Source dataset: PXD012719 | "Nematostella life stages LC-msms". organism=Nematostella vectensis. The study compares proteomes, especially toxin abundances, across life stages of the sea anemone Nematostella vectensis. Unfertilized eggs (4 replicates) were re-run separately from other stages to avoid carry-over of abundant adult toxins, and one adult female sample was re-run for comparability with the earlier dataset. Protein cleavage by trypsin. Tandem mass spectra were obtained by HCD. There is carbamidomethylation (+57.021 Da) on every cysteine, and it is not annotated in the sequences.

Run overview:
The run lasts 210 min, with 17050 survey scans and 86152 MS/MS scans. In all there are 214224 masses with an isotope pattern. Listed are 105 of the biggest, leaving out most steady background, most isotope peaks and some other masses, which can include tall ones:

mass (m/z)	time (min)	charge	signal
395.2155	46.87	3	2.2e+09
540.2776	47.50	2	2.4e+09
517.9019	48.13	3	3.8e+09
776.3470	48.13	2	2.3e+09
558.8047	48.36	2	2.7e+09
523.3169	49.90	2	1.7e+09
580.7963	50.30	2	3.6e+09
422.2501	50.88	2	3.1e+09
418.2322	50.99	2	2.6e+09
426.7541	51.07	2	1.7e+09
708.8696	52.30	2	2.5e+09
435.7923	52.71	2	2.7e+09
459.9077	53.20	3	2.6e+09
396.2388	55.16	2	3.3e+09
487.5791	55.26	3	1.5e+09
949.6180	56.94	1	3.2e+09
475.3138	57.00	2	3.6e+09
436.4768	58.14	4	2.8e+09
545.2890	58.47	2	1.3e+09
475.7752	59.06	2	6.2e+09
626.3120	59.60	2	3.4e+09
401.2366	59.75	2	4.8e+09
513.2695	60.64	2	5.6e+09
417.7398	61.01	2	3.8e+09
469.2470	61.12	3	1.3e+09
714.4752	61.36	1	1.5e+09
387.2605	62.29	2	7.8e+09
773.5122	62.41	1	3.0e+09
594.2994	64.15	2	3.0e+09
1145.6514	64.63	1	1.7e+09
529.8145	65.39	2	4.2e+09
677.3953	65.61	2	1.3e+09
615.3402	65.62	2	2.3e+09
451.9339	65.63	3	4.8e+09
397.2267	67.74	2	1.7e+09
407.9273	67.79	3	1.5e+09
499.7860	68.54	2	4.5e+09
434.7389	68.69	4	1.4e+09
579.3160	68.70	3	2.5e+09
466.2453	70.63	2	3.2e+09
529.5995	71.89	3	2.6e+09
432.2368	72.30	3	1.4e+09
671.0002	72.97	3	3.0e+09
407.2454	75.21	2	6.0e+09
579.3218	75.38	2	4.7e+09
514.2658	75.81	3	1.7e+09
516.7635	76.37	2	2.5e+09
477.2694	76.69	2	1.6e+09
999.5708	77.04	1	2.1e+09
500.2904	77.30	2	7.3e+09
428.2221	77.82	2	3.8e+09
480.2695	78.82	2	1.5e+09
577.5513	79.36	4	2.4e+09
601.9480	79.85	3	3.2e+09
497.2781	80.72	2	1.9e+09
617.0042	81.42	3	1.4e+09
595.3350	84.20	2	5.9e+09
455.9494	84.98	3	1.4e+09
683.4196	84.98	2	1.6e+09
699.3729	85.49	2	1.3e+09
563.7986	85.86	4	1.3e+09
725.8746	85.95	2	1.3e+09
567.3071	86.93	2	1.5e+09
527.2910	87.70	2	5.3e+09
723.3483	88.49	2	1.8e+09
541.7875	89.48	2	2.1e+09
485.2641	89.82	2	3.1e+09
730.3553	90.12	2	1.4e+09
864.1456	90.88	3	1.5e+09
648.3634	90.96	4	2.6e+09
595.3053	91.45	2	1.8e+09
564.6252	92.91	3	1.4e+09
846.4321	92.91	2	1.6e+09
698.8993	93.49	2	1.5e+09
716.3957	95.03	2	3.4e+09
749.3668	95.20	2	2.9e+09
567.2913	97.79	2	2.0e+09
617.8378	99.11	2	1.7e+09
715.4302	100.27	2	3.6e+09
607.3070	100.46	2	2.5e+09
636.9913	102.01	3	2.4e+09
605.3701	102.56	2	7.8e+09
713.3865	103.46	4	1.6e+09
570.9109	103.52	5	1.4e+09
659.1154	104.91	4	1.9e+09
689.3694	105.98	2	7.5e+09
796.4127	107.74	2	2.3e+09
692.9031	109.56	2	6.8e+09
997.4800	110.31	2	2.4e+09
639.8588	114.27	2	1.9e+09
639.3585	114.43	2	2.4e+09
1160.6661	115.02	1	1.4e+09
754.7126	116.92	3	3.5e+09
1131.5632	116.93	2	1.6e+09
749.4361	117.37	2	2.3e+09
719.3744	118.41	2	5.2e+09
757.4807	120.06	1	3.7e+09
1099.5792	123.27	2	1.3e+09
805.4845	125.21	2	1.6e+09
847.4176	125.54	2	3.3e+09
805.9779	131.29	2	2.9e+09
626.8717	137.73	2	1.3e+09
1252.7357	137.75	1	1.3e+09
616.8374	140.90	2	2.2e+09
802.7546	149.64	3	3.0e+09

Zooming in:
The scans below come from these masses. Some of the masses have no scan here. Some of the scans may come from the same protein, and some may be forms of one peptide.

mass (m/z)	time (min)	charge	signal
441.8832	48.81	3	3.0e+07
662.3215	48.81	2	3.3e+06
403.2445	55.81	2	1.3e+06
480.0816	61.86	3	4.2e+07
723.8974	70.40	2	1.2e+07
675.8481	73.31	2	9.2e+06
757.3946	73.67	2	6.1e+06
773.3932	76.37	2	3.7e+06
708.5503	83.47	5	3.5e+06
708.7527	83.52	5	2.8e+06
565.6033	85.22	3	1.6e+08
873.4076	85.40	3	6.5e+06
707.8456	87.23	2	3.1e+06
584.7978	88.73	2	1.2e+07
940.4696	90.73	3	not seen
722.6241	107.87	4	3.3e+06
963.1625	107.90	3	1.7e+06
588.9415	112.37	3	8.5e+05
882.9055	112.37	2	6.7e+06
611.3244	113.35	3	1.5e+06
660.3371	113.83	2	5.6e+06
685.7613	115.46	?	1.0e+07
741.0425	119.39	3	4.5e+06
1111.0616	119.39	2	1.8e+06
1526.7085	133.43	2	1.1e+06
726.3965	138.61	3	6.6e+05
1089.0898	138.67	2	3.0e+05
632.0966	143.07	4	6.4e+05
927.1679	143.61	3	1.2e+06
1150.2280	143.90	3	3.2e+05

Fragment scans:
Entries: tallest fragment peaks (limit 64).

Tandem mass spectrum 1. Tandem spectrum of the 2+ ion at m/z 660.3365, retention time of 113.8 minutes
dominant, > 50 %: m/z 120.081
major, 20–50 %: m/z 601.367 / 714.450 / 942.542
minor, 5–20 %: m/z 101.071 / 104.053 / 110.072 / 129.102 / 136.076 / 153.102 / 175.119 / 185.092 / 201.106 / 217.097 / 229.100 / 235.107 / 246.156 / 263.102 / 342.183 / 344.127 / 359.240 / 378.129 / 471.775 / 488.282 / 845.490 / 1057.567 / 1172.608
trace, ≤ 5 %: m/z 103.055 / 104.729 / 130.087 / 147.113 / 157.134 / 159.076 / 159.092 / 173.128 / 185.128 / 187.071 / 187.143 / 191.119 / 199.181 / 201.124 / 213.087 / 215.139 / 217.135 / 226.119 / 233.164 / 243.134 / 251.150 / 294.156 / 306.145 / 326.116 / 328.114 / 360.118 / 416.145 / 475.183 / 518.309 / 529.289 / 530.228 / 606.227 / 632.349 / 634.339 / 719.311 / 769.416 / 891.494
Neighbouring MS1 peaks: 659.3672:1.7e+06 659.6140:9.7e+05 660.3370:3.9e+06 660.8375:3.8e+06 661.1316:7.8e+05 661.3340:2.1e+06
Top hit: FDDPMLLELAR, 99%
From: 116 kDa U5 small nuclear ribonucleoprotein component (NEMVEDRAFT_v1g189775, A7SGZ8)
Fragment matches: 175.119 is y(1), 246.156 is y(2), 359.240 is y(3), 488.282 is y(4), 601.367 is y(5), 714.450 is y(6), 845.490 is y(7), 942.542 is y(8), 471.775 is y(8)^2+, 1057.567 is y(9), 529.289 is y(9)^2+, 263.102 is b(2), 378.129 is b(3), 475.183 is b(4), 606.227 is b(5), 719.311 is b(6), 360.118 is b(3)-H2O, 235.107 is a(2), 157.134 is internal LA-CO, 185.092 is internal DP-CO, 185.128 is internal LA, 201.106 is internal PM-CO, 213.087 is internal DP, 215.139 is internal LE-CO, 229.100 is internal PM, 243.134 is internal LE, 328.114 is internal DDP, 342.183 is internal PML, 344.127 is internal DPM, 104.053 is imm(M), 120.081 is imm(F)

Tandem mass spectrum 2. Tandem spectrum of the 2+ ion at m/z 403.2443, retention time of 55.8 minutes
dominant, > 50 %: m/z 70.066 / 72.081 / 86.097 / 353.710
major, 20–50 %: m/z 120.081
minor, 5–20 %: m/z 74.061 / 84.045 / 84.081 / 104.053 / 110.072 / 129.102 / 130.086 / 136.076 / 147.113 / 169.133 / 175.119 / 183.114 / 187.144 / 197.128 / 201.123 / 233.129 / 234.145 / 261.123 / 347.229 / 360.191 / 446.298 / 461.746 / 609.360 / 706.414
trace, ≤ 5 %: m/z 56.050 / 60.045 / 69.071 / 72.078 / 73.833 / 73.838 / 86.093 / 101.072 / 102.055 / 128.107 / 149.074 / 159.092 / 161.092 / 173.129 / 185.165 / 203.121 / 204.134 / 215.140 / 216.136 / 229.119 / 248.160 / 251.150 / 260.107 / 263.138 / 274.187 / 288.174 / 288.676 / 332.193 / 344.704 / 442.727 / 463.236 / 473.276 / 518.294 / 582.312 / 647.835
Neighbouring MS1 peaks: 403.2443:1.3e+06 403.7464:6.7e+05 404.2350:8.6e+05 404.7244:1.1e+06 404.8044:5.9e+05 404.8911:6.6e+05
Top hit: VPYVLSK, 99%
From: Metalloendopeptidase (NEMVEDRAFT_v1g232813, A7S728)
Fragment matches: 147.113 is y(1), 234.145 is y(2), 347.229 is y(3), 446.298 is y(4), 609.360 is y(5), 706.414 is y(6), 353.710 is y(6)^2+, 197.128 is b(2), 360.191 is b(3), 129.102 is y(1)-H2O, 130.086 is y(1)-NH3, 216.136 is y(2)-H2O, 215.140 is y(4)-NH3^2+, 344.704 is y(6)-H2O^2+, 169.133 is a(2), 332.193 is a(3), 173.129 is internal LS-CO, 183.114 is internal LS-H2O, 201.123 is internal LS, 233.129 is internal PY-CO, 261.123 is internal PY, 263.138 is internal YV, 473.276 is internal PYVL, 60.045 is imm(S), 70.066 is imm(P), 72.081 is imm(V), 84.081 is imm(K-NH3), 86.097 is imm(L/I), 136.076 is imm(Y)

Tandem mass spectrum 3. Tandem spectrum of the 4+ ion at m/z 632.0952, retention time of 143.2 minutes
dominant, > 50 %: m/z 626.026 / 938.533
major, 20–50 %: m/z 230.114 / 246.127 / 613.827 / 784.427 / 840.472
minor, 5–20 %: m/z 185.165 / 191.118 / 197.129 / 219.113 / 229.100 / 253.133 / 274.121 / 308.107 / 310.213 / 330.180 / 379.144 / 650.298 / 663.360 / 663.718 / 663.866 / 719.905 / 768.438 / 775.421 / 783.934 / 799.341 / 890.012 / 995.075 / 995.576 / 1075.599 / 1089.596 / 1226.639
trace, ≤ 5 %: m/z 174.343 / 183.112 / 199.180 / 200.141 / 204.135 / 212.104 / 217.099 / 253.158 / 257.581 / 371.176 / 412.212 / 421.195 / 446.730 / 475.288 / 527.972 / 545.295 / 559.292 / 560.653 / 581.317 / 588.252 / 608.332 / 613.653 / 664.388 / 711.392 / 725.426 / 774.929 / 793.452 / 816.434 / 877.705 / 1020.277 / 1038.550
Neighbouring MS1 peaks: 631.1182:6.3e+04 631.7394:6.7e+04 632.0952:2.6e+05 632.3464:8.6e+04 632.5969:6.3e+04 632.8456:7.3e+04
Top hit: TGAFCLPVIQIVHETIRDALSGK, 99%
From: ATP-dependent RNA helicase (NEMVEDRAFT_v1g199320, A7RMK9)
Fragment matches: 204.135 is y(2), 475.288 is y(5), 1089.596 is y(10), 545.295 is y(10)^2+, 1226.639 is y(11), 613.827 is y(11)^2+, 663.360 is y(12)^2+, 719.905 is y(13)^2+, 783.934 is y(14)^2+, 840.472 is y(15)^2+, 560.653 is y(15)^3+, 890.012 is y(16)^2+, 938.533 is y(17)^2+, 626.026 is y(17)^3+, 995.075 is y(18)^2+, 663.718 is y(18)^3+, 230.114 is b(3), 650.298 is b(6), 711.392 is y(13)-NH3^2+, 774.929 is y(14)-H2O^2+, 775.421 is y(14)-NH3^2+, 212.104 is b(3)-H2O, 191.118 is internal AF-CO, 197.129 is internal PV, 219.113 is internal AF, 246.127 is internal CL-CO, 274.121 is internal CL, 308.107 is internal FC, 310.213 is internal LPV, 371.176 is internal CLP, 379.144 is internal AFC, 663.866 is y(12)^2+ isotope, 995.576 is y(18)^2+ isotope

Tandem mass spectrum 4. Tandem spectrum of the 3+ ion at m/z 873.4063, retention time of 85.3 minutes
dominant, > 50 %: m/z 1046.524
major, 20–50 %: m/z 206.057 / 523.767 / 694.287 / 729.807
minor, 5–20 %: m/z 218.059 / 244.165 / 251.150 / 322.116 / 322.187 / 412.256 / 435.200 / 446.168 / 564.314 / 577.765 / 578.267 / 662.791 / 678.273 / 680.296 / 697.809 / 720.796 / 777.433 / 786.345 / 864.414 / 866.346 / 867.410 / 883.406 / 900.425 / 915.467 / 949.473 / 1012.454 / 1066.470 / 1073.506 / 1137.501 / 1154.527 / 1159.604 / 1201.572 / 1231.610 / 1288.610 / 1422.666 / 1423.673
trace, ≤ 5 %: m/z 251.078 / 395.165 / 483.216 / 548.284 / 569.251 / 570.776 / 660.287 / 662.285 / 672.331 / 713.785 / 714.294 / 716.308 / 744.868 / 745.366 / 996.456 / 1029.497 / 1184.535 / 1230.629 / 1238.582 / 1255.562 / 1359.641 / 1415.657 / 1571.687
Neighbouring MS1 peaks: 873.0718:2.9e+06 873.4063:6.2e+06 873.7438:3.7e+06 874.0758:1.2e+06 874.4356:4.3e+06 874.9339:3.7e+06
Top hit: MN(+0.98)PFDRGDTLTIDKEGYLCQSR with an M+1 precursor, 40% or MNPFDRGDTLTIDKEGYLCQSR with an M+2 precursor, 20% or something unlisted, 40%
From: ATP-dependent RNA helicase (NEMVEDRAFT_v1g199320, A7RMK9), if the peptide is right
Fragment matches under the best match: 883.406 is y(7), 1012.454 is y(8), 570.776 is y(9)^2+, 1255.562 is y(10), 867.410 is parent-NH3^3+

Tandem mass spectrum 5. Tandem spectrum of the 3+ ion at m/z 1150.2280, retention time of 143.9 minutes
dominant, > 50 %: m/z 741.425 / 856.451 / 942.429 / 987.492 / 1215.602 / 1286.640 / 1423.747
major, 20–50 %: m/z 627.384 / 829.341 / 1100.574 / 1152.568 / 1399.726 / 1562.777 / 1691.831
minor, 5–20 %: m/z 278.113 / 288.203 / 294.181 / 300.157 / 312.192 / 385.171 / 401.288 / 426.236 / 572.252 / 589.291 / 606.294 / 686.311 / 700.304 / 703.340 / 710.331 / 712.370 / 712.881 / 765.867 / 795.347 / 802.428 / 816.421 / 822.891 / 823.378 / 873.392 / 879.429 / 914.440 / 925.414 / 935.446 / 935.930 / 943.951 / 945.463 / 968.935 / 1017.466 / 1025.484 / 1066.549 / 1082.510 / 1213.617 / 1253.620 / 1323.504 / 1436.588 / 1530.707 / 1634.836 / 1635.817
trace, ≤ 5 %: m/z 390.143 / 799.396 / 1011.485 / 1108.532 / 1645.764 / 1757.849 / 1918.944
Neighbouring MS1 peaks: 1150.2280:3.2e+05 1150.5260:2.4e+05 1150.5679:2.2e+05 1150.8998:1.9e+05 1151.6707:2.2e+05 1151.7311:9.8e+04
Top hit: FSHAEQELPLTNYNIEYLADLMDNPELIR, 99%
From: 116 kDa U5 small nuclear ribonucleoprotein component (NEMVEDRAFT_v1g189775, A7SGZ8)
Fragment matches: 288.203 is y(2), 401.288 is y(3), 627.384 is y(5), 741.425 is y(6), 856.451 is y(7), 987.492 is y(8), 1100.574 is y(9), 1215.602 is y(10), 1286.640 is y(11), 1399.726 is y(12), 1562.777 is y(13), 1691.831 is y(14), 1918.944 is y(16), 572.252 is b(5), 700.304 is b(6), 829.341 is b(7), 942.429 is b(8), 1152.568 is b(10), 1253.620 is b(11), 1530.707 is b(13), 765.867 is b(13)^2+, 822.891 is b(14)^2+, 1757.849 is b(15), 879.429 is b(15)^2+, 943.951 is b(16)^2+, 1025.484 is b(17)^2+, 925.414 is b(8)-NH3, 935.446 is b(16)-NH3^2+, 1108.532 is b(19)-H2O^2+, 914.440 is a(8), 278.113 is internal NY, 294.181 is internal PLT-H2O, 300.157 is internal LAD, 312.192 is internal PLT, 426.236 is internal PLTN, 703.340 is internal PLTNYN

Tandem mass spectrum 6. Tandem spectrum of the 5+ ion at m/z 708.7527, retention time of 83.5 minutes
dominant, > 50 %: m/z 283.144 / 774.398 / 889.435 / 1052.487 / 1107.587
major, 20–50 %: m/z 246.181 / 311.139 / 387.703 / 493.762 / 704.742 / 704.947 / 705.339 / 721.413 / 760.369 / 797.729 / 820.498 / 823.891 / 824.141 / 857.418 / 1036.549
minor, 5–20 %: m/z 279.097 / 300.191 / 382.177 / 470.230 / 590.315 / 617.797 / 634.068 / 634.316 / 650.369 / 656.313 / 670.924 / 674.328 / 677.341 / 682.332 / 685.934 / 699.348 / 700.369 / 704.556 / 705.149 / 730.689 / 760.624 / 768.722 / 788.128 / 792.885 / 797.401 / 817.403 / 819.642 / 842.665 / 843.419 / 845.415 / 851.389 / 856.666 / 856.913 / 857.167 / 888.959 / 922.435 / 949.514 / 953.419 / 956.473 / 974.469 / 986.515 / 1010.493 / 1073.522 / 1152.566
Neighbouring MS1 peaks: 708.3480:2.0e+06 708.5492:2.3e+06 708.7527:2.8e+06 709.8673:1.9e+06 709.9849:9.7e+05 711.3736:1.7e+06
Top hit: LGTVEHEMLHSLGFIHEQSRPDRDDYVEVK with an M+3 precursor, 55% or something unlisted, 45%
From: Metalloendopeptidase (NEMVEDRAFT_v1g232813, A7S728), if the peptide is right
Fragment matches: 246.181 is y(2), 730.689 is y(18)^3+, 797.401 is y(20)^3+, 1010.493 is b(9), 617.797 is b(11)^2+, 1073.522 is b(19)^2+, 704.742 is parent-NH3^5+, 704.947 is parent-NH3^5+ isotope, 705.149 is parent-NH3^5+ 2nd isotope, 797.729 is y(20)^3+ isotope

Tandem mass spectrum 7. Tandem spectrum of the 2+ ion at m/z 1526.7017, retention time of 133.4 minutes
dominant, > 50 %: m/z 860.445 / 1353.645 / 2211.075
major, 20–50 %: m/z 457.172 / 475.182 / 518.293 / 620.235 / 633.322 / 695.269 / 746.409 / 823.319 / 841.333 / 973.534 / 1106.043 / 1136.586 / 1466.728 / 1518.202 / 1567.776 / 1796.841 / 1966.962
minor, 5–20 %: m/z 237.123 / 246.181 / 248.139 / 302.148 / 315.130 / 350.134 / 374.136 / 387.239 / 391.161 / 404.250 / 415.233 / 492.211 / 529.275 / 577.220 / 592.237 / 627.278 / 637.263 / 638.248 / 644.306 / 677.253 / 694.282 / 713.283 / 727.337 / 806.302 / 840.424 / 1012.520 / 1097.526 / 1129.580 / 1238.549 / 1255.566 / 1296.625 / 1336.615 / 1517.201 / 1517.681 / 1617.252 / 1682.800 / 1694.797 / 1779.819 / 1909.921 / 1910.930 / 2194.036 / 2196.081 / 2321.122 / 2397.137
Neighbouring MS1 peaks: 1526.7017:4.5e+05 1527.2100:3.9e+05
Top hit: QFDTYGEPFGINDTIGCYINLDNGTVK with an M+1 precursor, 99%
From: ATP-dependent RNA helicase (NEMVEDRAFT_v1g199320, A7RMK9)
Fragment matches: 246.181 is y(2), 404.250 is y(4), 518.293 is y(5), 633.322 is y(6), 746.409 is y(7), 860.445 is y(8), 973.534 is y(9), 1136.586 is y(10), 1296.625 is y(11), 1353.645 is y(12), 1466.728 is y(13), 1567.776 is y(14), 1682.800 is y(15), 1796.841 is y(16), 1909.921 is y(17), 1966.962 is y(18), 2211.075 is y(20), 1106.043 is y(20)^2+, 2397.137 is y(22), 391.161 is b(3), 492.211 is b(4), 841.333 is b(7), 1255.566 is b(11), 1336.615 is y(12)-NH3, 1779.819 is y(16)-NH3, 2194.036 is y(20)-NH3, 1097.526 is y(20)-NH3^2+, 374.136 is b(3)-NH3, 475.182 is b(4)-NH3, 637.263 is b(5)-H2O, 638.248 is b(5)-NH3, 694.282 is b(6)-H2O, 695.269 is b(6)-NH3, 823.319 is b(7)-H2O, 1238.549 is b(11)-NH3, 248.139 is a(2), 1517.201 is parent-H2O^2+, 1517.681 is parent-NH3^2+, 302.148 is internal PFG, 350.134 is internal YGE, 415.233 is internal PFGI, 529.275 is internal PFGIN, 644.306 is internal PFGIND, 1910.930 is y(17) isotope

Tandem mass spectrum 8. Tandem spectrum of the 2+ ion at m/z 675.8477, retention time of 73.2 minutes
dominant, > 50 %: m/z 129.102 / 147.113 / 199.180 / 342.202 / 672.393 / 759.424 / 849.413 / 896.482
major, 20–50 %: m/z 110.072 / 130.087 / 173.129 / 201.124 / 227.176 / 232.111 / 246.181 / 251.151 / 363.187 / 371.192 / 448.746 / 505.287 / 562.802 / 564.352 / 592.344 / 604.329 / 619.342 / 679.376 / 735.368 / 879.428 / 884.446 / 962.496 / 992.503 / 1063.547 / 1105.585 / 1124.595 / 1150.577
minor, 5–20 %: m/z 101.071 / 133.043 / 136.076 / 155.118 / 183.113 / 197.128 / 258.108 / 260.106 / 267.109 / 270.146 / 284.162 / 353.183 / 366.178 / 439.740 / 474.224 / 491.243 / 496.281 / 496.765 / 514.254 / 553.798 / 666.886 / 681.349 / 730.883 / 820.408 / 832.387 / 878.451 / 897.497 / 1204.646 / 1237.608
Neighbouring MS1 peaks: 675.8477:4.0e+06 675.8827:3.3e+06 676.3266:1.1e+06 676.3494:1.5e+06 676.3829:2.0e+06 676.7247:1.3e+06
Top hit: LSSTLNMLQSEK, 99%
From: Eukaryotic translation initiation factor 3 subunit J (v1g240395, A7RSH7)
Fragment matches: 147.113 is y(1), 363.187 is y(3), 491.243 is y(4), 604.329 is y(5), 735.368 is y(6), 849.413 is y(7), 962.496 is y(8), 1063.547 is y(9), 1150.577 is y(10), 1237.608 is y(11), 201.124 is b(2), 129.102 is y(1)-H2O, 130.087 is y(1)-NH3, 474.224 is y(4)-NH3, 832.387 is y(7)-NH3, 183.113 is b(2)-H2O, 270.146 is b(3)-H2O, 371.192 is b(4)-H2O, 173.129 is a(2), 101.071 is imm(Q)

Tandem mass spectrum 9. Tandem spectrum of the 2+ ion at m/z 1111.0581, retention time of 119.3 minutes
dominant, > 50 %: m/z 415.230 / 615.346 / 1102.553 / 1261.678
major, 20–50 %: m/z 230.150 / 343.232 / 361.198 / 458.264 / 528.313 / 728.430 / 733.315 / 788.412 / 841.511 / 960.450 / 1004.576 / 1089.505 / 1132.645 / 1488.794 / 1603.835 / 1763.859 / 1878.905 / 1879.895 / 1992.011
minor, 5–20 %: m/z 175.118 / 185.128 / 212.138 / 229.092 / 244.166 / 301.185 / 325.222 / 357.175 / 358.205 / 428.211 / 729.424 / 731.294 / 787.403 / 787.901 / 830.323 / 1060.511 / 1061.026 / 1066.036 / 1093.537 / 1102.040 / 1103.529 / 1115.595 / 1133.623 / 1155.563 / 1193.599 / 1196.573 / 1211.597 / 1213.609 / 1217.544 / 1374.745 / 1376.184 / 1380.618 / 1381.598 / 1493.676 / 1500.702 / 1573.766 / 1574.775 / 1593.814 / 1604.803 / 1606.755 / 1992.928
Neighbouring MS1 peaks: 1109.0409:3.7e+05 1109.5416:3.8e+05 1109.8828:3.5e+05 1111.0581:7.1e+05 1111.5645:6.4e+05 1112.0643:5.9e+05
Top hit: TKLDCDNIEQYLLSLGGGPK, 99%
From: ATP-dependent RNA helicase (NEMVEDRAFT_v1g199320, A7RMK9)
Fragment matches: 244.166 is y(2), 301.185 is y(3), 358.205 is y(4), 415.230 is y(5), 528.313 is y(6), 615.346 is y(7), 728.430 is y(8), 841.511 is y(9), 1004.576 is y(10), 1132.645 is y(11), 1261.678 is y(12), 1374.745 is y(13), 1488.794 is y(14), 1603.835 is y(15), 1763.859 is y(16), 1878.905 is y(17), 1992.011 is y(18), 230.150 is b(2), 343.232 is b(3), 458.264 is b(4), 733.315 is b(6), 960.450 is b(8), 1089.505 is b(9), 1217.544 is b(10), 1380.618 is b(11), 1493.676 is b(12), 1606.755 is b(13), 1115.595 is y(11)-NH3, 212.138 is b(2)-H2O, 325.222 is b(3)-H2O, 830.323 is b(7)-NH3, 1102.040 is parent-H2O^2+, 1102.553 is parent-NH3^2+, 357.175 is internal NIE, 1879.895 is y(17) isotope

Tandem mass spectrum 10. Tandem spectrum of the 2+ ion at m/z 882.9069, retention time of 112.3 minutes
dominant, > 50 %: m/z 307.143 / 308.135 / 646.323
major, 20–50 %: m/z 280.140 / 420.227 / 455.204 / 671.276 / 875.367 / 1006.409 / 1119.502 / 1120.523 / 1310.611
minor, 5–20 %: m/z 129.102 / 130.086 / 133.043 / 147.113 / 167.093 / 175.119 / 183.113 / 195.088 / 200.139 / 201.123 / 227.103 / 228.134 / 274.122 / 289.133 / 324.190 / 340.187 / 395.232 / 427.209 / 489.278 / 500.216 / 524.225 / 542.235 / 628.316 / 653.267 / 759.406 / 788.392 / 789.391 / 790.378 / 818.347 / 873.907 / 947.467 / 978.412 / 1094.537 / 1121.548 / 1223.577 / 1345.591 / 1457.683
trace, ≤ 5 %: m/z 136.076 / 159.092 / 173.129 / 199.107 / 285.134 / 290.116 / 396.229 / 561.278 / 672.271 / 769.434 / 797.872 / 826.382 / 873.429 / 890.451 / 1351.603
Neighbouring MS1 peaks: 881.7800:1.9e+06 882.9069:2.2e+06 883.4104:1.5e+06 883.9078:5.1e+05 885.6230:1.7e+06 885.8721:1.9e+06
Top hit: (+42.01)-AGHFSEFGMLPEICK, 99%
From: ATP-dependent RNA helicase (NEMVEDRAFT_v1g199320, A7RMK9)
Fragment matches: 147.113 is y(1), 307.143 is y(2), 420.227 is y(3), 646.323 is y(5), 759.406 is y(6), 890.451 is y(7), 947.467 is y(8), 1094.537 is y(9), 1223.577 is y(10), 1310.611 is y(11), 1457.683 is y(12), 797.872 is y(13)^2+, 826.382 is y(14)^2+, 308.135 is b(3), 455.204 is b(4), 542.235 is b(5), 671.276 is b(6), 818.347 is b(7), 875.367 is b(8), 1006.409 is b(9), 1119.502 is b(10), 1345.591 is b(12), 129.102 is y(1)-H2O, 130.086 is y(1)-NH3, 289.133 is y(2)-H2O, 290.116 is y(2)-NH3, 628.316 is y(5)-H2O, 524.225 is b(5)-H2O, 653.267 is b(6)-H2O, 280.140 is a(3), 427.209 is a(4), 978.412 is a(9), 873.907 is parent-H2O^2+, 167.093 is internal GH-CO, 195.088 is internal GH, 199.107 is internal PE-CO, 227.103 is internal PE, 274.122 is internal IC, 285.134 is internal HF, 340.187 is internal LPE, 500.216 is internal PEIC, 133.043 is imm(C(cam))

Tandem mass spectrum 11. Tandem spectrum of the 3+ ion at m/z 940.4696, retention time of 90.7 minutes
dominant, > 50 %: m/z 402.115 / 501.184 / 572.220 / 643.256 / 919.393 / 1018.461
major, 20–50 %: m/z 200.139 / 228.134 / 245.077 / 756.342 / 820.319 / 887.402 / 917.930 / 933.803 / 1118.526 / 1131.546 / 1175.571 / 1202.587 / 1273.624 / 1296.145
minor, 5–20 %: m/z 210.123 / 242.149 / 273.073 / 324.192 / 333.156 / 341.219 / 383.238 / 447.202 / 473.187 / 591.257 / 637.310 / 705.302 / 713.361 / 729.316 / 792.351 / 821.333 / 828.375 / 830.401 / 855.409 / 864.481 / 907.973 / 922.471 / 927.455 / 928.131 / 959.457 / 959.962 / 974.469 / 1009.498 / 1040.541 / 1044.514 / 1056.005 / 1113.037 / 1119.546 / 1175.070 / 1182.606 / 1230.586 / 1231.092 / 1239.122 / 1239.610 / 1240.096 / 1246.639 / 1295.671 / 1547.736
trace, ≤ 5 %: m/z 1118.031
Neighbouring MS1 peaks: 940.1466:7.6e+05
Top hit: QVLQN(+0.98)FAVEIQADDKSELQYDHVK with an M+1 precursor, 60% or QVLQ(+0.98)NFAVEIQADDKSELQYDHVK with an M+1 precursor, 20% or something unlisted, 20%
From: Coactosin-like protein (NEMVEDRAFT_v1g170922, A7SI89), if the peptide is right
Fragment matches under the best match: 383.238 is y(3), 1118.526 is y(9), 1246.639 is y(10), 1547.736 is y(13), 959.457 is y(16)^2+, 1044.514 is y(18)^2+, 1118.031 is y(19)^2+, 1175.571 is y(20)^2+, 1239.610 is y(21)^2+, 1296.145 is y(22)^2+, 228.134 is b(2), 341.219 is b(3), 1230.586 is y(21)-H2O^2+, 1231.092 is y(21)-NH3^2+, 210.123 is b(2)-H2O, 324.192 is b(3)-NH3, 713.361 is b(6)-H2O, 200.139 is a(2), 959.962 is y(16)^2+ isotope

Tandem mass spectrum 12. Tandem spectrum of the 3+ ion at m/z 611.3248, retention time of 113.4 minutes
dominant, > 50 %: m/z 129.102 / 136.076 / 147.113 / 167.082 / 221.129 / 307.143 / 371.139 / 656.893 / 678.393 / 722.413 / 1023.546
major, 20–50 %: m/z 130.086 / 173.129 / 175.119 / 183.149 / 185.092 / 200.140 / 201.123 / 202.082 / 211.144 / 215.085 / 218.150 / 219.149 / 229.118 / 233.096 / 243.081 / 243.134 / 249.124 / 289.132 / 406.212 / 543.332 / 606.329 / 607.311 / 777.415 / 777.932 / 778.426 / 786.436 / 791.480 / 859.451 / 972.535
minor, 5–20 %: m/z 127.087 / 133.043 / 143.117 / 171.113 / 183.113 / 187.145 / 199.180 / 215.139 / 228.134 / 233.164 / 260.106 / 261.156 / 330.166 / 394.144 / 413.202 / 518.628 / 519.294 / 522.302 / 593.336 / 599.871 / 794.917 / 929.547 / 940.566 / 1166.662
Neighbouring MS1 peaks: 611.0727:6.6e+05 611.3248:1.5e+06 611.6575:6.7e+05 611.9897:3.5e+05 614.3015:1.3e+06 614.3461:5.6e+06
Top hit: EMQMNIRPLLSLVCK, 99%
From: 116 kDa U5 small nuclear ribonucleoprotein component (NEMVEDRAFT_v1g189775, A7SGZ8)
Fragment matches: 147.113 is y(1), 307.143 is y(2), 406.212 is y(3), 519.294 is y(4), 606.329 is y(5), 929.547 is y(8), 543.332 is y(9)^2+, 599.871 is y(10)^2+, 656.893 is y(11)^2+, 722.413 is y(12)^2+, 786.436 is y(13)^2+, 129.102 is y(1)-H2O, 130.086 is y(1)-NH3, 289.132 is y(2)-H2O, 777.932 is y(13)-NH3^2+, 243.081 is b(2)-H2O, 371.139 is b(3)-H2O, 233.096 is a(2), 133.043 is imm(C(cam)), 778.426 is y(13)-NH3^2+ isotope

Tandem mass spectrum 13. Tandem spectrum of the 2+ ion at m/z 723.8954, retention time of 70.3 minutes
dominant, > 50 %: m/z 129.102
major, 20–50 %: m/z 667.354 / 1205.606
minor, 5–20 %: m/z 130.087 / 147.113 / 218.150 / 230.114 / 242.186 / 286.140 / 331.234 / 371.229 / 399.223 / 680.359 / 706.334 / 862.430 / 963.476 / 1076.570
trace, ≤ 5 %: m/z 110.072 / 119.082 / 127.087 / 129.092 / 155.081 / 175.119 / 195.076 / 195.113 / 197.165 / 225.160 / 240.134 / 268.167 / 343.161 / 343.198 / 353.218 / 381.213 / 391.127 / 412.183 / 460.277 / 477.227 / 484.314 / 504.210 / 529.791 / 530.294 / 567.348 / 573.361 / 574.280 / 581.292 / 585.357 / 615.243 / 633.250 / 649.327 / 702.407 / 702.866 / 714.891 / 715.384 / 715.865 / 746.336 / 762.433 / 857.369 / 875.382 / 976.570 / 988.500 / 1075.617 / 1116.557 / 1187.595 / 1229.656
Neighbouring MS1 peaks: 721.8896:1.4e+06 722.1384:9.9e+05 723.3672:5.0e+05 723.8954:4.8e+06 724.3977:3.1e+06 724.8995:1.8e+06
Top hit: KIEIQTNSGSIEK, 45% or KIEITQNSGSIEK, 15% or something unlisted, 40%
From: GRHL1/CP2 C-terminal domain-containing protein (NEMVEDRAFT_v1g231729, A7RFN3), if the peptide is right
Fragment matches under the best match: 147.113 is y(1), 963.476 is y(9), 1076.570 is y(10), 1205.606 is y(11), 242.186 is b(2), 371.229 is b(3), 484.314 is b(4), 129.102 is y(1)-H2O, 130.087 is y(1)-NH3, 1187.595 is y(11)-H2O, 225.160 is b(2)-NH3, 353.218 is b(3)-H2O, 714.891 is parent-H2O^2+, 715.384 is parent-NH3^2+, 343.198 is internal IQT

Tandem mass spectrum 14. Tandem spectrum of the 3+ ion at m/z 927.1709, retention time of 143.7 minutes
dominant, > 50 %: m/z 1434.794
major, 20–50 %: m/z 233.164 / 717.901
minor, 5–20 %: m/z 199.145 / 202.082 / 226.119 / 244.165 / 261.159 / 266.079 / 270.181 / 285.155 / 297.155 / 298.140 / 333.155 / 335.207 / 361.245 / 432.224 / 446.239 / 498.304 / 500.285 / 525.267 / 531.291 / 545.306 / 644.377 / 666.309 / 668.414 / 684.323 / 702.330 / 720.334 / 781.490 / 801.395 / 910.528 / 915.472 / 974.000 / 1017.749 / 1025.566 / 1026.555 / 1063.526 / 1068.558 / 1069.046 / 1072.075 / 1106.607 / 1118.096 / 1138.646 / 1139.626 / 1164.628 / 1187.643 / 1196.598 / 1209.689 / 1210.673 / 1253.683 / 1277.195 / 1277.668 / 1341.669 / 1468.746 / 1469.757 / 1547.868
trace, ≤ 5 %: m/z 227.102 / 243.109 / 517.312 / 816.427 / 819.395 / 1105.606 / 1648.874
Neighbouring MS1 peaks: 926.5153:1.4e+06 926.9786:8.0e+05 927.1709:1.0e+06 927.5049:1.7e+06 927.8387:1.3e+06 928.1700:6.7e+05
Top hit: IFGQVVGDVDTTLPQALDELGIHLTK, 99%
From: 116 kDa U5 small nuclear ribonucleoprotein component (NEMVEDRAFT_v1g189775, A7SGZ8)
Fragment matches: 361.245 is y(3), 498.304 is y(4), 668.414 is y(6), 781.490 is y(7), 910.528 is y(8), 1025.566 is y(9), 1138.646 is y(10), 1209.689 is y(11), 1434.794 is y(13), 717.901 is y(13)^2+, 1547.868 is y(14), 1068.558 is y(20)^2+, 1118.096 is y(21)^2+, 261.159 is b(2), 446.239 is b(4), 545.306 is b(5), 644.377 is b(6), 816.427 is b(8), 233.164 is a(2), 517.312 is a(5), 199.145 is internal VV, 226.119 is internal PQ, 285.155 is internal GQV, 297.155 is internal PQA, 333.155 is internal FGQ, 432.224 is internal FGQV, 525.267 is internal PQALD

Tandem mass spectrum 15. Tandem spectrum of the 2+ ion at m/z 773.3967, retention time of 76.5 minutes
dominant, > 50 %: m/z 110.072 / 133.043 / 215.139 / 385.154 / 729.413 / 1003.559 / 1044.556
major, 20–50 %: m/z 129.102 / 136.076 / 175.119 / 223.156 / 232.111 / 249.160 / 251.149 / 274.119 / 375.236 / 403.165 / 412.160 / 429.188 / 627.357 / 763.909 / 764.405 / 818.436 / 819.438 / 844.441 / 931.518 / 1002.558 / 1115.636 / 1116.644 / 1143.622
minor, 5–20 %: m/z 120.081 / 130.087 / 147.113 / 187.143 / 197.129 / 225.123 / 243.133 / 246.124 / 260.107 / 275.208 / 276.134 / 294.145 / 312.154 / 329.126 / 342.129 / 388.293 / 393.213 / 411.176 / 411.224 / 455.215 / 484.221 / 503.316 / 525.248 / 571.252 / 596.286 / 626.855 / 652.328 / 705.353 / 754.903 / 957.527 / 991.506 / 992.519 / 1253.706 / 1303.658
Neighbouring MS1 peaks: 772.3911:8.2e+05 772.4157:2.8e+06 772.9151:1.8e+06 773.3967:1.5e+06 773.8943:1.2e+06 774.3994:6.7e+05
Top hit: EICVSLDPEDIKK, 99%
From: Eukaryotic translation initiation factor 3 subunit J (v1g240395, A7RSH7)
Fragment matches: 147.113 is y(1), 275.208 is y(2), 388.293 is y(3), 503.316 is y(4), 729.413 is y(6), 844.441 is y(7), 957.527 is y(8), 1044.556 is y(9), 1143.622 is y(10), 1303.658 is y(11), 652.328 is y(11)^2+, 243.133 is b(2), 403.165 is b(3), 129.102 is y(1)-H2O, 130.087 is y(1)-NH3, 225.123 is b(2)-H2O, 385.154 is b(3)-H2O, 484.221 is b(4)-H2O, 571.252 is b(5)-H2O, 215.139 is a(2), 342.129 is internal DPE, 455.215 is internal LDPE, 133.043 is imm(C(cam))

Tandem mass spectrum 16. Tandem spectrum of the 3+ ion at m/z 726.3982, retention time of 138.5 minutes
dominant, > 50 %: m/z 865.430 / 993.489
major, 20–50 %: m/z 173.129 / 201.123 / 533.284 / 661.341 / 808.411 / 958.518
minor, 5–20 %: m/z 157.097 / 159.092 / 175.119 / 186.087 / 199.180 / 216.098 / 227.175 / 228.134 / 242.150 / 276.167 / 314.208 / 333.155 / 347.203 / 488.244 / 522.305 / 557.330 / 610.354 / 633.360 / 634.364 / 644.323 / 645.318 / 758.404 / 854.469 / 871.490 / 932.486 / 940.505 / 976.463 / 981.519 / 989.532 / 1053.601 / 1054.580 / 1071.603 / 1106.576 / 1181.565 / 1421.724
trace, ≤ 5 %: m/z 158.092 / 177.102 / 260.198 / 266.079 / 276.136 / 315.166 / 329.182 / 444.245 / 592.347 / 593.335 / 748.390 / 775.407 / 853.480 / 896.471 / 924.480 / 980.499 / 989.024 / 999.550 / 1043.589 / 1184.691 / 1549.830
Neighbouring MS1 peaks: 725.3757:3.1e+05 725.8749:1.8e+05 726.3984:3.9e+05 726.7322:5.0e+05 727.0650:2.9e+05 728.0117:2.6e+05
Top hit: SLLNTVKDSIIQGFQWATR, 99%
From: 116 kDa U5 small nuclear ribonucleoprotein component (NEMVEDRAFT_v1g189775, A7SGZ8)
Fragment matches: 175.119 is y(1), 276.167 is y(2), 347.203 is y(3), 533.284 is y(4), 661.341 is y(5), 808.411 is y(6), 865.430 is y(7), 993.489 is y(8), 1106.576 is y(9), 1421.724 is y(12), 775.407 is y(13)^2+, 932.486 is y(16)^2+, 989.024 is y(17)^2+, 201.123 is b(2), 314.208 is b(3), 871.490 is b(8), 958.518 is b(9), 1071.603 is b(10), 1184.691 is b(11), 158.092 is y(1)-NH3, 976.463 is y(8)-NH3, 488.244 is y(8)-H2O^2+, 610.354 is b(6)-H2O, 853.480 is b(8)-H2O, 854.469 is b(8)-NH3, 940.505 is b(9)-H2O, 1053.601 is b(10)-H2O, 1054.580 is b(10)-NH3, 173.129 is a(2), 186.087 is internal QG, 199.180 is internal LL-CO, 216.098 is internal NT, 227.175 is internal LL, 228.134 is internal LN, 242.150 is internal IQ, 276.136 is internal FQ, 315.166 is internal NTV, 329.182 is internal LNT, 333.155 is internal QGF, 444.245 is internal TVKD, 159.092 is imm(W)

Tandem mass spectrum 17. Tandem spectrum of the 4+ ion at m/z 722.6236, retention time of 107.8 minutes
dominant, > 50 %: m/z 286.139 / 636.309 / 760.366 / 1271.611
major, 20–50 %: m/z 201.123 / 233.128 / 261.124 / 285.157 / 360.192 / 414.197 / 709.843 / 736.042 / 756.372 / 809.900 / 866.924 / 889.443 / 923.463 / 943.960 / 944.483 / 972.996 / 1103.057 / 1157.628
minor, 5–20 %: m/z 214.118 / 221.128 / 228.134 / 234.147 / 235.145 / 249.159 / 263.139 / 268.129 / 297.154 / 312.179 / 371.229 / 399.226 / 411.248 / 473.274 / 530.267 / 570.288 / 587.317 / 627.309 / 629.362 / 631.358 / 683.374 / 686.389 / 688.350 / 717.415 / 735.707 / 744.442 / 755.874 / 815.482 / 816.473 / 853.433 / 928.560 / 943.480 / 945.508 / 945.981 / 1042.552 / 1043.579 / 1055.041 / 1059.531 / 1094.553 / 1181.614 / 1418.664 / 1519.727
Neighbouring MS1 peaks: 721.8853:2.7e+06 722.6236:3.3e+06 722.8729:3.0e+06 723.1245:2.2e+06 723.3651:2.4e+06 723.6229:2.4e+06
Top hit: GIDIQGVPYVINVTFPDDKQNYVHR, 99%
From: ATP-dependent RNA helicase (NEMVEDRAFT_v1g199320, A7RMK9)
Fragment matches: 312.179 is y(2), 411.248 is y(3), 688.350 is y(5), 1059.531 is y(8), 530.267 is y(8)^2+, 1271.611 is y(10), 636.309 is y(10)^2+, 709.843 is y(11)^2+, 1519.727 is y(12), 760.366 is y(12)^2+, 809.900 is y(13)^2+, 866.924 is y(14)^2+, 923.463 is y(15)^2+, 972.996 is y(16)^2+, 1103.057 is y(18)^2+, 735.707 is y(18)^3+, 286.139 is b(3), 399.226 is b(4), 683.374 is b(7), 943.480 is b(9), 1042.552 is b(10), 627.309 is y(10)-H2O^2+, 1094.553 is y(18)-NH3^2+, 268.129 is b(3)-H2O, 371.229 is a(4), 201.123 is internal VT, 214.118 is internal NV, 228.134 is internal IN, 233.128 is internal PY-CO, 235.145 is internal YV-CO, 261.124 is internal PY, 263.139 is internal YV, 285.157 is internal QGV, 360.192 is internal VPY, 414.197 is internal DIQG, 473.274 is internal PYVI, 587.317 is internal PYVIN, 686.389 is internal PYVINV, 736.042 is y(18)^3+ isotope

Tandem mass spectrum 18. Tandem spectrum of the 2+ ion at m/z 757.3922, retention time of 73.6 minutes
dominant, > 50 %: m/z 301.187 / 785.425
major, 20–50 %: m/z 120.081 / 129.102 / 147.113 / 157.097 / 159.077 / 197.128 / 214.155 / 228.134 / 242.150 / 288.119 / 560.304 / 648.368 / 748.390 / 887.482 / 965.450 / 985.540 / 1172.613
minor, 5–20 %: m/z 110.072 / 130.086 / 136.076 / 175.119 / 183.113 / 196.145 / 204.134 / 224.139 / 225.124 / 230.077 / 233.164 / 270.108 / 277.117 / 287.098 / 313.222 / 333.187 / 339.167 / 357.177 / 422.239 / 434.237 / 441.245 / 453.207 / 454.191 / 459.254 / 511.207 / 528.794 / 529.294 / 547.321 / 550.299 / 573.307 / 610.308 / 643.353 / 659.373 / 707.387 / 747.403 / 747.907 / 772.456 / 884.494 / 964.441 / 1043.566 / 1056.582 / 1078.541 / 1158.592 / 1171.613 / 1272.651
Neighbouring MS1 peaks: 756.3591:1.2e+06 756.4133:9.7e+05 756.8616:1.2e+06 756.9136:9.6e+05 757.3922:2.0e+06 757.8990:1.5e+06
Top hit: QLNDGVDIVTGTPGK, 90%
From: ATP-dependent RNA helicase (NEMVEDRAFT_v1g199320, A7RMK9)
Fragment matches: 147.113 is y(1), 204.134 is y(2), 301.187 is y(3), 459.254 is y(5), 560.304 is y(6), 659.373 is y(7), 772.456 is y(8), 887.482 is y(9), 1043.566 is y(11), 1158.592 is y(12), 1272.651 is y(13), 242.150 is b(2), 129.102 is y(1)-H2O, 130.086 is y(1)-NH3, 441.245 is y(5)-H2O, 224.139 is b(2)-H2O, 225.124 is b(2)-NH3, 339.167 is b(3)-NH3, 453.207 is b(4)-H2O, 454.191 is b(4)-NH3, 214.155 is a(2), 748.390 is parent-H2O^2+, 287.098 is internal NDG, 357.177 is internal TGTP

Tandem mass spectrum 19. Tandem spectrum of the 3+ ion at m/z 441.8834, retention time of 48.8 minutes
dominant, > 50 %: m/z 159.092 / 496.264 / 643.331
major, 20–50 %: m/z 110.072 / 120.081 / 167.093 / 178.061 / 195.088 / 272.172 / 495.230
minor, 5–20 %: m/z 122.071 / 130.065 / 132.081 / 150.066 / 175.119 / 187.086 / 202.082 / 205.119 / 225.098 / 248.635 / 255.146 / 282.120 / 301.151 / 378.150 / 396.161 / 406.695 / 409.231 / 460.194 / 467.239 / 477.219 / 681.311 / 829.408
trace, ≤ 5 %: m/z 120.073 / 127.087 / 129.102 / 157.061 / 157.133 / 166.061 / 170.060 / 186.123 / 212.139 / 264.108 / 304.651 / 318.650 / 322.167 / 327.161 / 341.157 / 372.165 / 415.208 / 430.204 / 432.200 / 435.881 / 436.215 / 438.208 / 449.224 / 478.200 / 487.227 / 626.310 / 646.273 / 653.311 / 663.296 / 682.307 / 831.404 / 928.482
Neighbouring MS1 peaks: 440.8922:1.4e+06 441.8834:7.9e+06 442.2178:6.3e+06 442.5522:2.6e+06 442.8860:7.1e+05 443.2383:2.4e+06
Top hit: GHSNVWFSHPR, 99%
From: Small ribosomal subunit protein uS14 (NEMVEDRAFT_v1g229213, A7S249)
Fragment matches: 175.119 is y(1), 272.172 is y(2), 409.231 is y(3), 205.119 is y(3)^2+, 496.264 is y(4), 248.635 is y(4)^2+, 643.331 is y(5), 322.167 is y(5)^2+, 829.408 is y(6), 415.208 is y(6)^2+, 928.482 is y(7), 195.088 is b(2), 282.120 is b(3), 396.161 is b(4), 495.230 is b(5), 681.311 is b(6), 341.157 is b(6)^2+, 255.146 is y(2)-NH3, 626.310 is y(5)-NH3, 406.695 is y(6)-NH3^2+, 264.108 is b(3)-H2O, 378.150 is b(4)-H2O, 477.219 is b(5)-H2O, 478.200 is b(5)-NH3, 663.296 is b(6)-H2O, 167.093 is a(2), 467.239 is a(5), 653.311 is a(6), 435.881 is parent-H2O^3+, 202.082 is internal SN, 225.098 is internal HS, 301.151 is internal SNV, 372.165 is internal FSH, 438.208 is internal HSNV, 487.227 is internal SNVW, 110.072 is imm(H), 120.081 is imm(F), 159.092 is imm(W)

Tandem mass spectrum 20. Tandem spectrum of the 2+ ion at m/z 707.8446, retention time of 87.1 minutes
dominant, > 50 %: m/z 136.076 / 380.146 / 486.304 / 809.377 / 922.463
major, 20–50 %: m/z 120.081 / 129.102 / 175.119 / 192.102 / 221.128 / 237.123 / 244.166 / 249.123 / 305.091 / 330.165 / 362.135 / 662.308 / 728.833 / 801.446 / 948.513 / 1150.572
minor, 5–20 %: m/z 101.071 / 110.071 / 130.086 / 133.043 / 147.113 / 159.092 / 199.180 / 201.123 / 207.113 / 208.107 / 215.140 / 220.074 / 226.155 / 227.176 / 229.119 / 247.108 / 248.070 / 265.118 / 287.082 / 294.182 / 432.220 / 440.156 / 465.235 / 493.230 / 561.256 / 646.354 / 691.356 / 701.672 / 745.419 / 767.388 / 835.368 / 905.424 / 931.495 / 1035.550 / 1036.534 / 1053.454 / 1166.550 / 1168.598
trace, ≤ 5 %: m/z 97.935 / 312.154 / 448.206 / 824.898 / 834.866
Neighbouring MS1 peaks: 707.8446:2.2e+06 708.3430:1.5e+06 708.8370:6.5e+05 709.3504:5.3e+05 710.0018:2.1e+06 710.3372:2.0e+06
Top hit: YTDLLFTEQER, 99%
From: 116 kDa U5 small nuclear ribonucleoprotein component (NEMVEDRAFT_v1g189775, A7SGZ8)
Fragment matches: 175.119 is y(1), 432.220 is y(3), 561.256 is y(4), 662.308 is y(5), 809.377 is y(6), 922.463 is y(7), 1035.550 is y(8), 1150.572 is y(9), 265.118 is b(2), 380.146 is b(3), 493.230 is b(4), 247.108 is b(2)-H2O, 362.135 is b(3)-H2O, 237.123 is a(2), 465.235 is a(4), 199.180 is internal LL-CO, 201.123 is internal DL-CO, 221.128 is internal FT-CO, 227.176 is internal LL, 229.119 is internal DL, 249.123 is internal FT, 312.154 is internal TDL-H2O, 330.165 is internal TDL, 101.071 is imm(Q), 120.081 is imm(F), 136.076 is imm(Y)

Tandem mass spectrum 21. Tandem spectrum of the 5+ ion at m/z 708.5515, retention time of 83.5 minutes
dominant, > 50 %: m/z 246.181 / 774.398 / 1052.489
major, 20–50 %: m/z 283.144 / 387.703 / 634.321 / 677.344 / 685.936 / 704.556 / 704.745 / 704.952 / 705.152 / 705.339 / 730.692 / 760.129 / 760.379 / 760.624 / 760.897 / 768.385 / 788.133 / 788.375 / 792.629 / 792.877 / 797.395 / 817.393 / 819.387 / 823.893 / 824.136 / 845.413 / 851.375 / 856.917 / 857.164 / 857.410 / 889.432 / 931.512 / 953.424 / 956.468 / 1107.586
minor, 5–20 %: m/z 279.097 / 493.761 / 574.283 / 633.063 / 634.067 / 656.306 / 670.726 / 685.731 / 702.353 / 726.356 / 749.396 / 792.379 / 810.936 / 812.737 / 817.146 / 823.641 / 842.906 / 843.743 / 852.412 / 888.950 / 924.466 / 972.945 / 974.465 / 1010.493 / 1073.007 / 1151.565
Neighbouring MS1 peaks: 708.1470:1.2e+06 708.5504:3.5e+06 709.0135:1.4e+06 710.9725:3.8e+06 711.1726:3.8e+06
Top hit: LGTVEHEMLHSLGFIHEQSRPDRDDYVEVK with an M+2 precursor, 50% or something unlisted, 50%
From: Metalloendopeptidase (NEMVEDRAFT_v1g232813, A7S728), if the peptide is right
Fragment matches: 246.181 is y(2), 730.692 is y(18)^3+, 768.385 is y(19)^3+, 797.395 is y(20)^3+, 924.466 is y(23)^3+, 1010.493 is b(9), 574.283 is b(10)^2+, 1151.565 is b(20)^2+, 704.556 is parent-H2O^5+, 704.745 is parent-NH3^5+, 704.952 is parent-NH3^5+ isotope, 705.152 is parent-NH3^5+ 2nd isotope

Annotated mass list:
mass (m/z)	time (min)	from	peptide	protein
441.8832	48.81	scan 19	GHSNVWFSHPR	Small ribosomal subunit protein uS14 (A7S249)
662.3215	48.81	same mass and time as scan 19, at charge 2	GHSNVWFSHPR	Small ribosomal subunit protein uS14 (A7S249)
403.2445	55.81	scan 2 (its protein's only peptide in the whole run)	VPYVLSK	Metalloendopeptidase (A7S728) (rests on one peptide)
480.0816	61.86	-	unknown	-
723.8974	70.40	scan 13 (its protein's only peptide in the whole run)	KIEIQTNSGSIEK (only a guess)	GRHL1/CP2 C-terminal domain-containing protein (A7RFN3), if the peptide is right (rests on one peptide)
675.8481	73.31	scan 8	LSSTLNMLQSEK	v1g240395
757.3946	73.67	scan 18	QLNDGVDIVTGTPGK	ATP-dependent RNA helicase (A7RMK9)
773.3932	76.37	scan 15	EICVSLDPEDIKK	v1g240395
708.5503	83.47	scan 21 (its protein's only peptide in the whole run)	LGTVEHEMLHSLGFIHEQSRPDRDDYVEVK with an M+2 precursor (only a guess)	Metalloendopeptidase (A7S728), if the peptide is right (rests on one peptide)
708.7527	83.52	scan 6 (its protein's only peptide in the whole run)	LGTVEHEMLHSLGFIHEQSRPDRDDYVEVK with an M+3 precursor (uncertain)	Metalloendopeptidase (A7S728), if the peptide is right (rests on one peptide)
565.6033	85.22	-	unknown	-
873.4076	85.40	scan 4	MN(+0.98)PFDRGDTLTIDKEGYLCQSR with an M+1 precursor (only a guess)	ATP-dependent RNA helicase (A7RMK9), if the peptide is right
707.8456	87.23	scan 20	YTDLLFTEQER	116 kDa U5 small nuclear ribonucleoprotein component (A7SGZ8)
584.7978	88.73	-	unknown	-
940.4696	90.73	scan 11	QVLQN(+0.98)FAVEIQADDKSELQYDHVK with an M+1 precursor (uncertain)	Coactosin-like protein (A7SI89), if the peptide is right
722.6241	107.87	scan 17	GIDIQGVPYVINVTFPDDKQNYVHR	ATP-dependent RNA helicase (A7RMK9)
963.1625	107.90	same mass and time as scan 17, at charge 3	GIDIQGVPYVINVTFPDDKQNYVHR	ATP-dependent RNA helicase (A7RMK9)
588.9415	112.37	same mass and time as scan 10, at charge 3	(+42.01)-AGHFSEFGMLPEICK	ATP-dependent RNA helicase (A7RMK9)
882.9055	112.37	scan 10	(+42.01)-AGHFSEFGMLPEICK	ATP-dependent RNA helicase (A7RMK9)
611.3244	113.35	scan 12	EMQMNIRPLLSLVCK	116 kDa U5 small nuclear ribonucleoprotein component (A7SGZ8)
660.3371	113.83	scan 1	FDDPMLLELAR	116 kDa U5 small nuclear ribonucleoprotein component (A7SGZ8)
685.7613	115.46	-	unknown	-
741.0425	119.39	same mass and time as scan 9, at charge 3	TKLDCDNIEQYLLSLGGGPK	ATP-dependent RNA helicase (A7RMK9)
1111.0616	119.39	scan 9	TKLDCDNIEQYLLSLGGGPK	ATP-dependent RNA helicase (A7RMK9)
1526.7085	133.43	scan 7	QFDTYGEPFGINDTIGCYINLDNGTVK with an M+1 precursor	ATP-dependent RNA helicase (A7RMK9)
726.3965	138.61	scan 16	SLLNTVKDSIIQGFQWATR	116 kDa U5 small nuclear ribonucleoprotein component (A7SGZ8)
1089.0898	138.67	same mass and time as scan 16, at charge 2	SLLNTVKDSIIQGFQWATR	116 kDa U5 small nuclear ribonucleoprotein component (A7SGZ8)
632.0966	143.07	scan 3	TGAFCLPVIQIVHETIRDALSGK	ATP-dependent RNA helicase (A7RMK9)
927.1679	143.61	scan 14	IFGQVVGDVDTTLPQALDELGIHLTK	116 kDa U5 small nuclear ribonucleoprotein component (A7SGZ8)
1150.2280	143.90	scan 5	FSHAEQELPLTNYNIEYLADLMDNPELIR	116 kDa U5 small nuclear ribonucleoprotein component (A7SGZ8)

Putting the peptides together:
- Scans 1, 5, 12, 14, 16 and 20: 6 peptides of 116 kDa U5 small nuclear ribonucleoprotein component (NEMVEDRAFT_v1g189775, A7SGZ8). These scans cover residues 103-131, 168-178, 383-408, 410-424, 760-778 and 956-966 of its 975 residues.
- Scans 3, 7, 9, 10, 17 and 18: 6 peptides of ATP-dependent RNA helicase (NEMVEDRAFT_v1g199320, A7RMK9). These scans cover residues 2-16, 54-76, 191-217, 349-363, 556-575 and 674-698 of its 867 residues. Scan 4 may belong here too.
- Scans 8 and 15: 2 peptides of Eukaryotic translation initiation factor 3 subunit J (v1g240395, A7RSH7). These scans cover residues 177-201 of its 247 residues.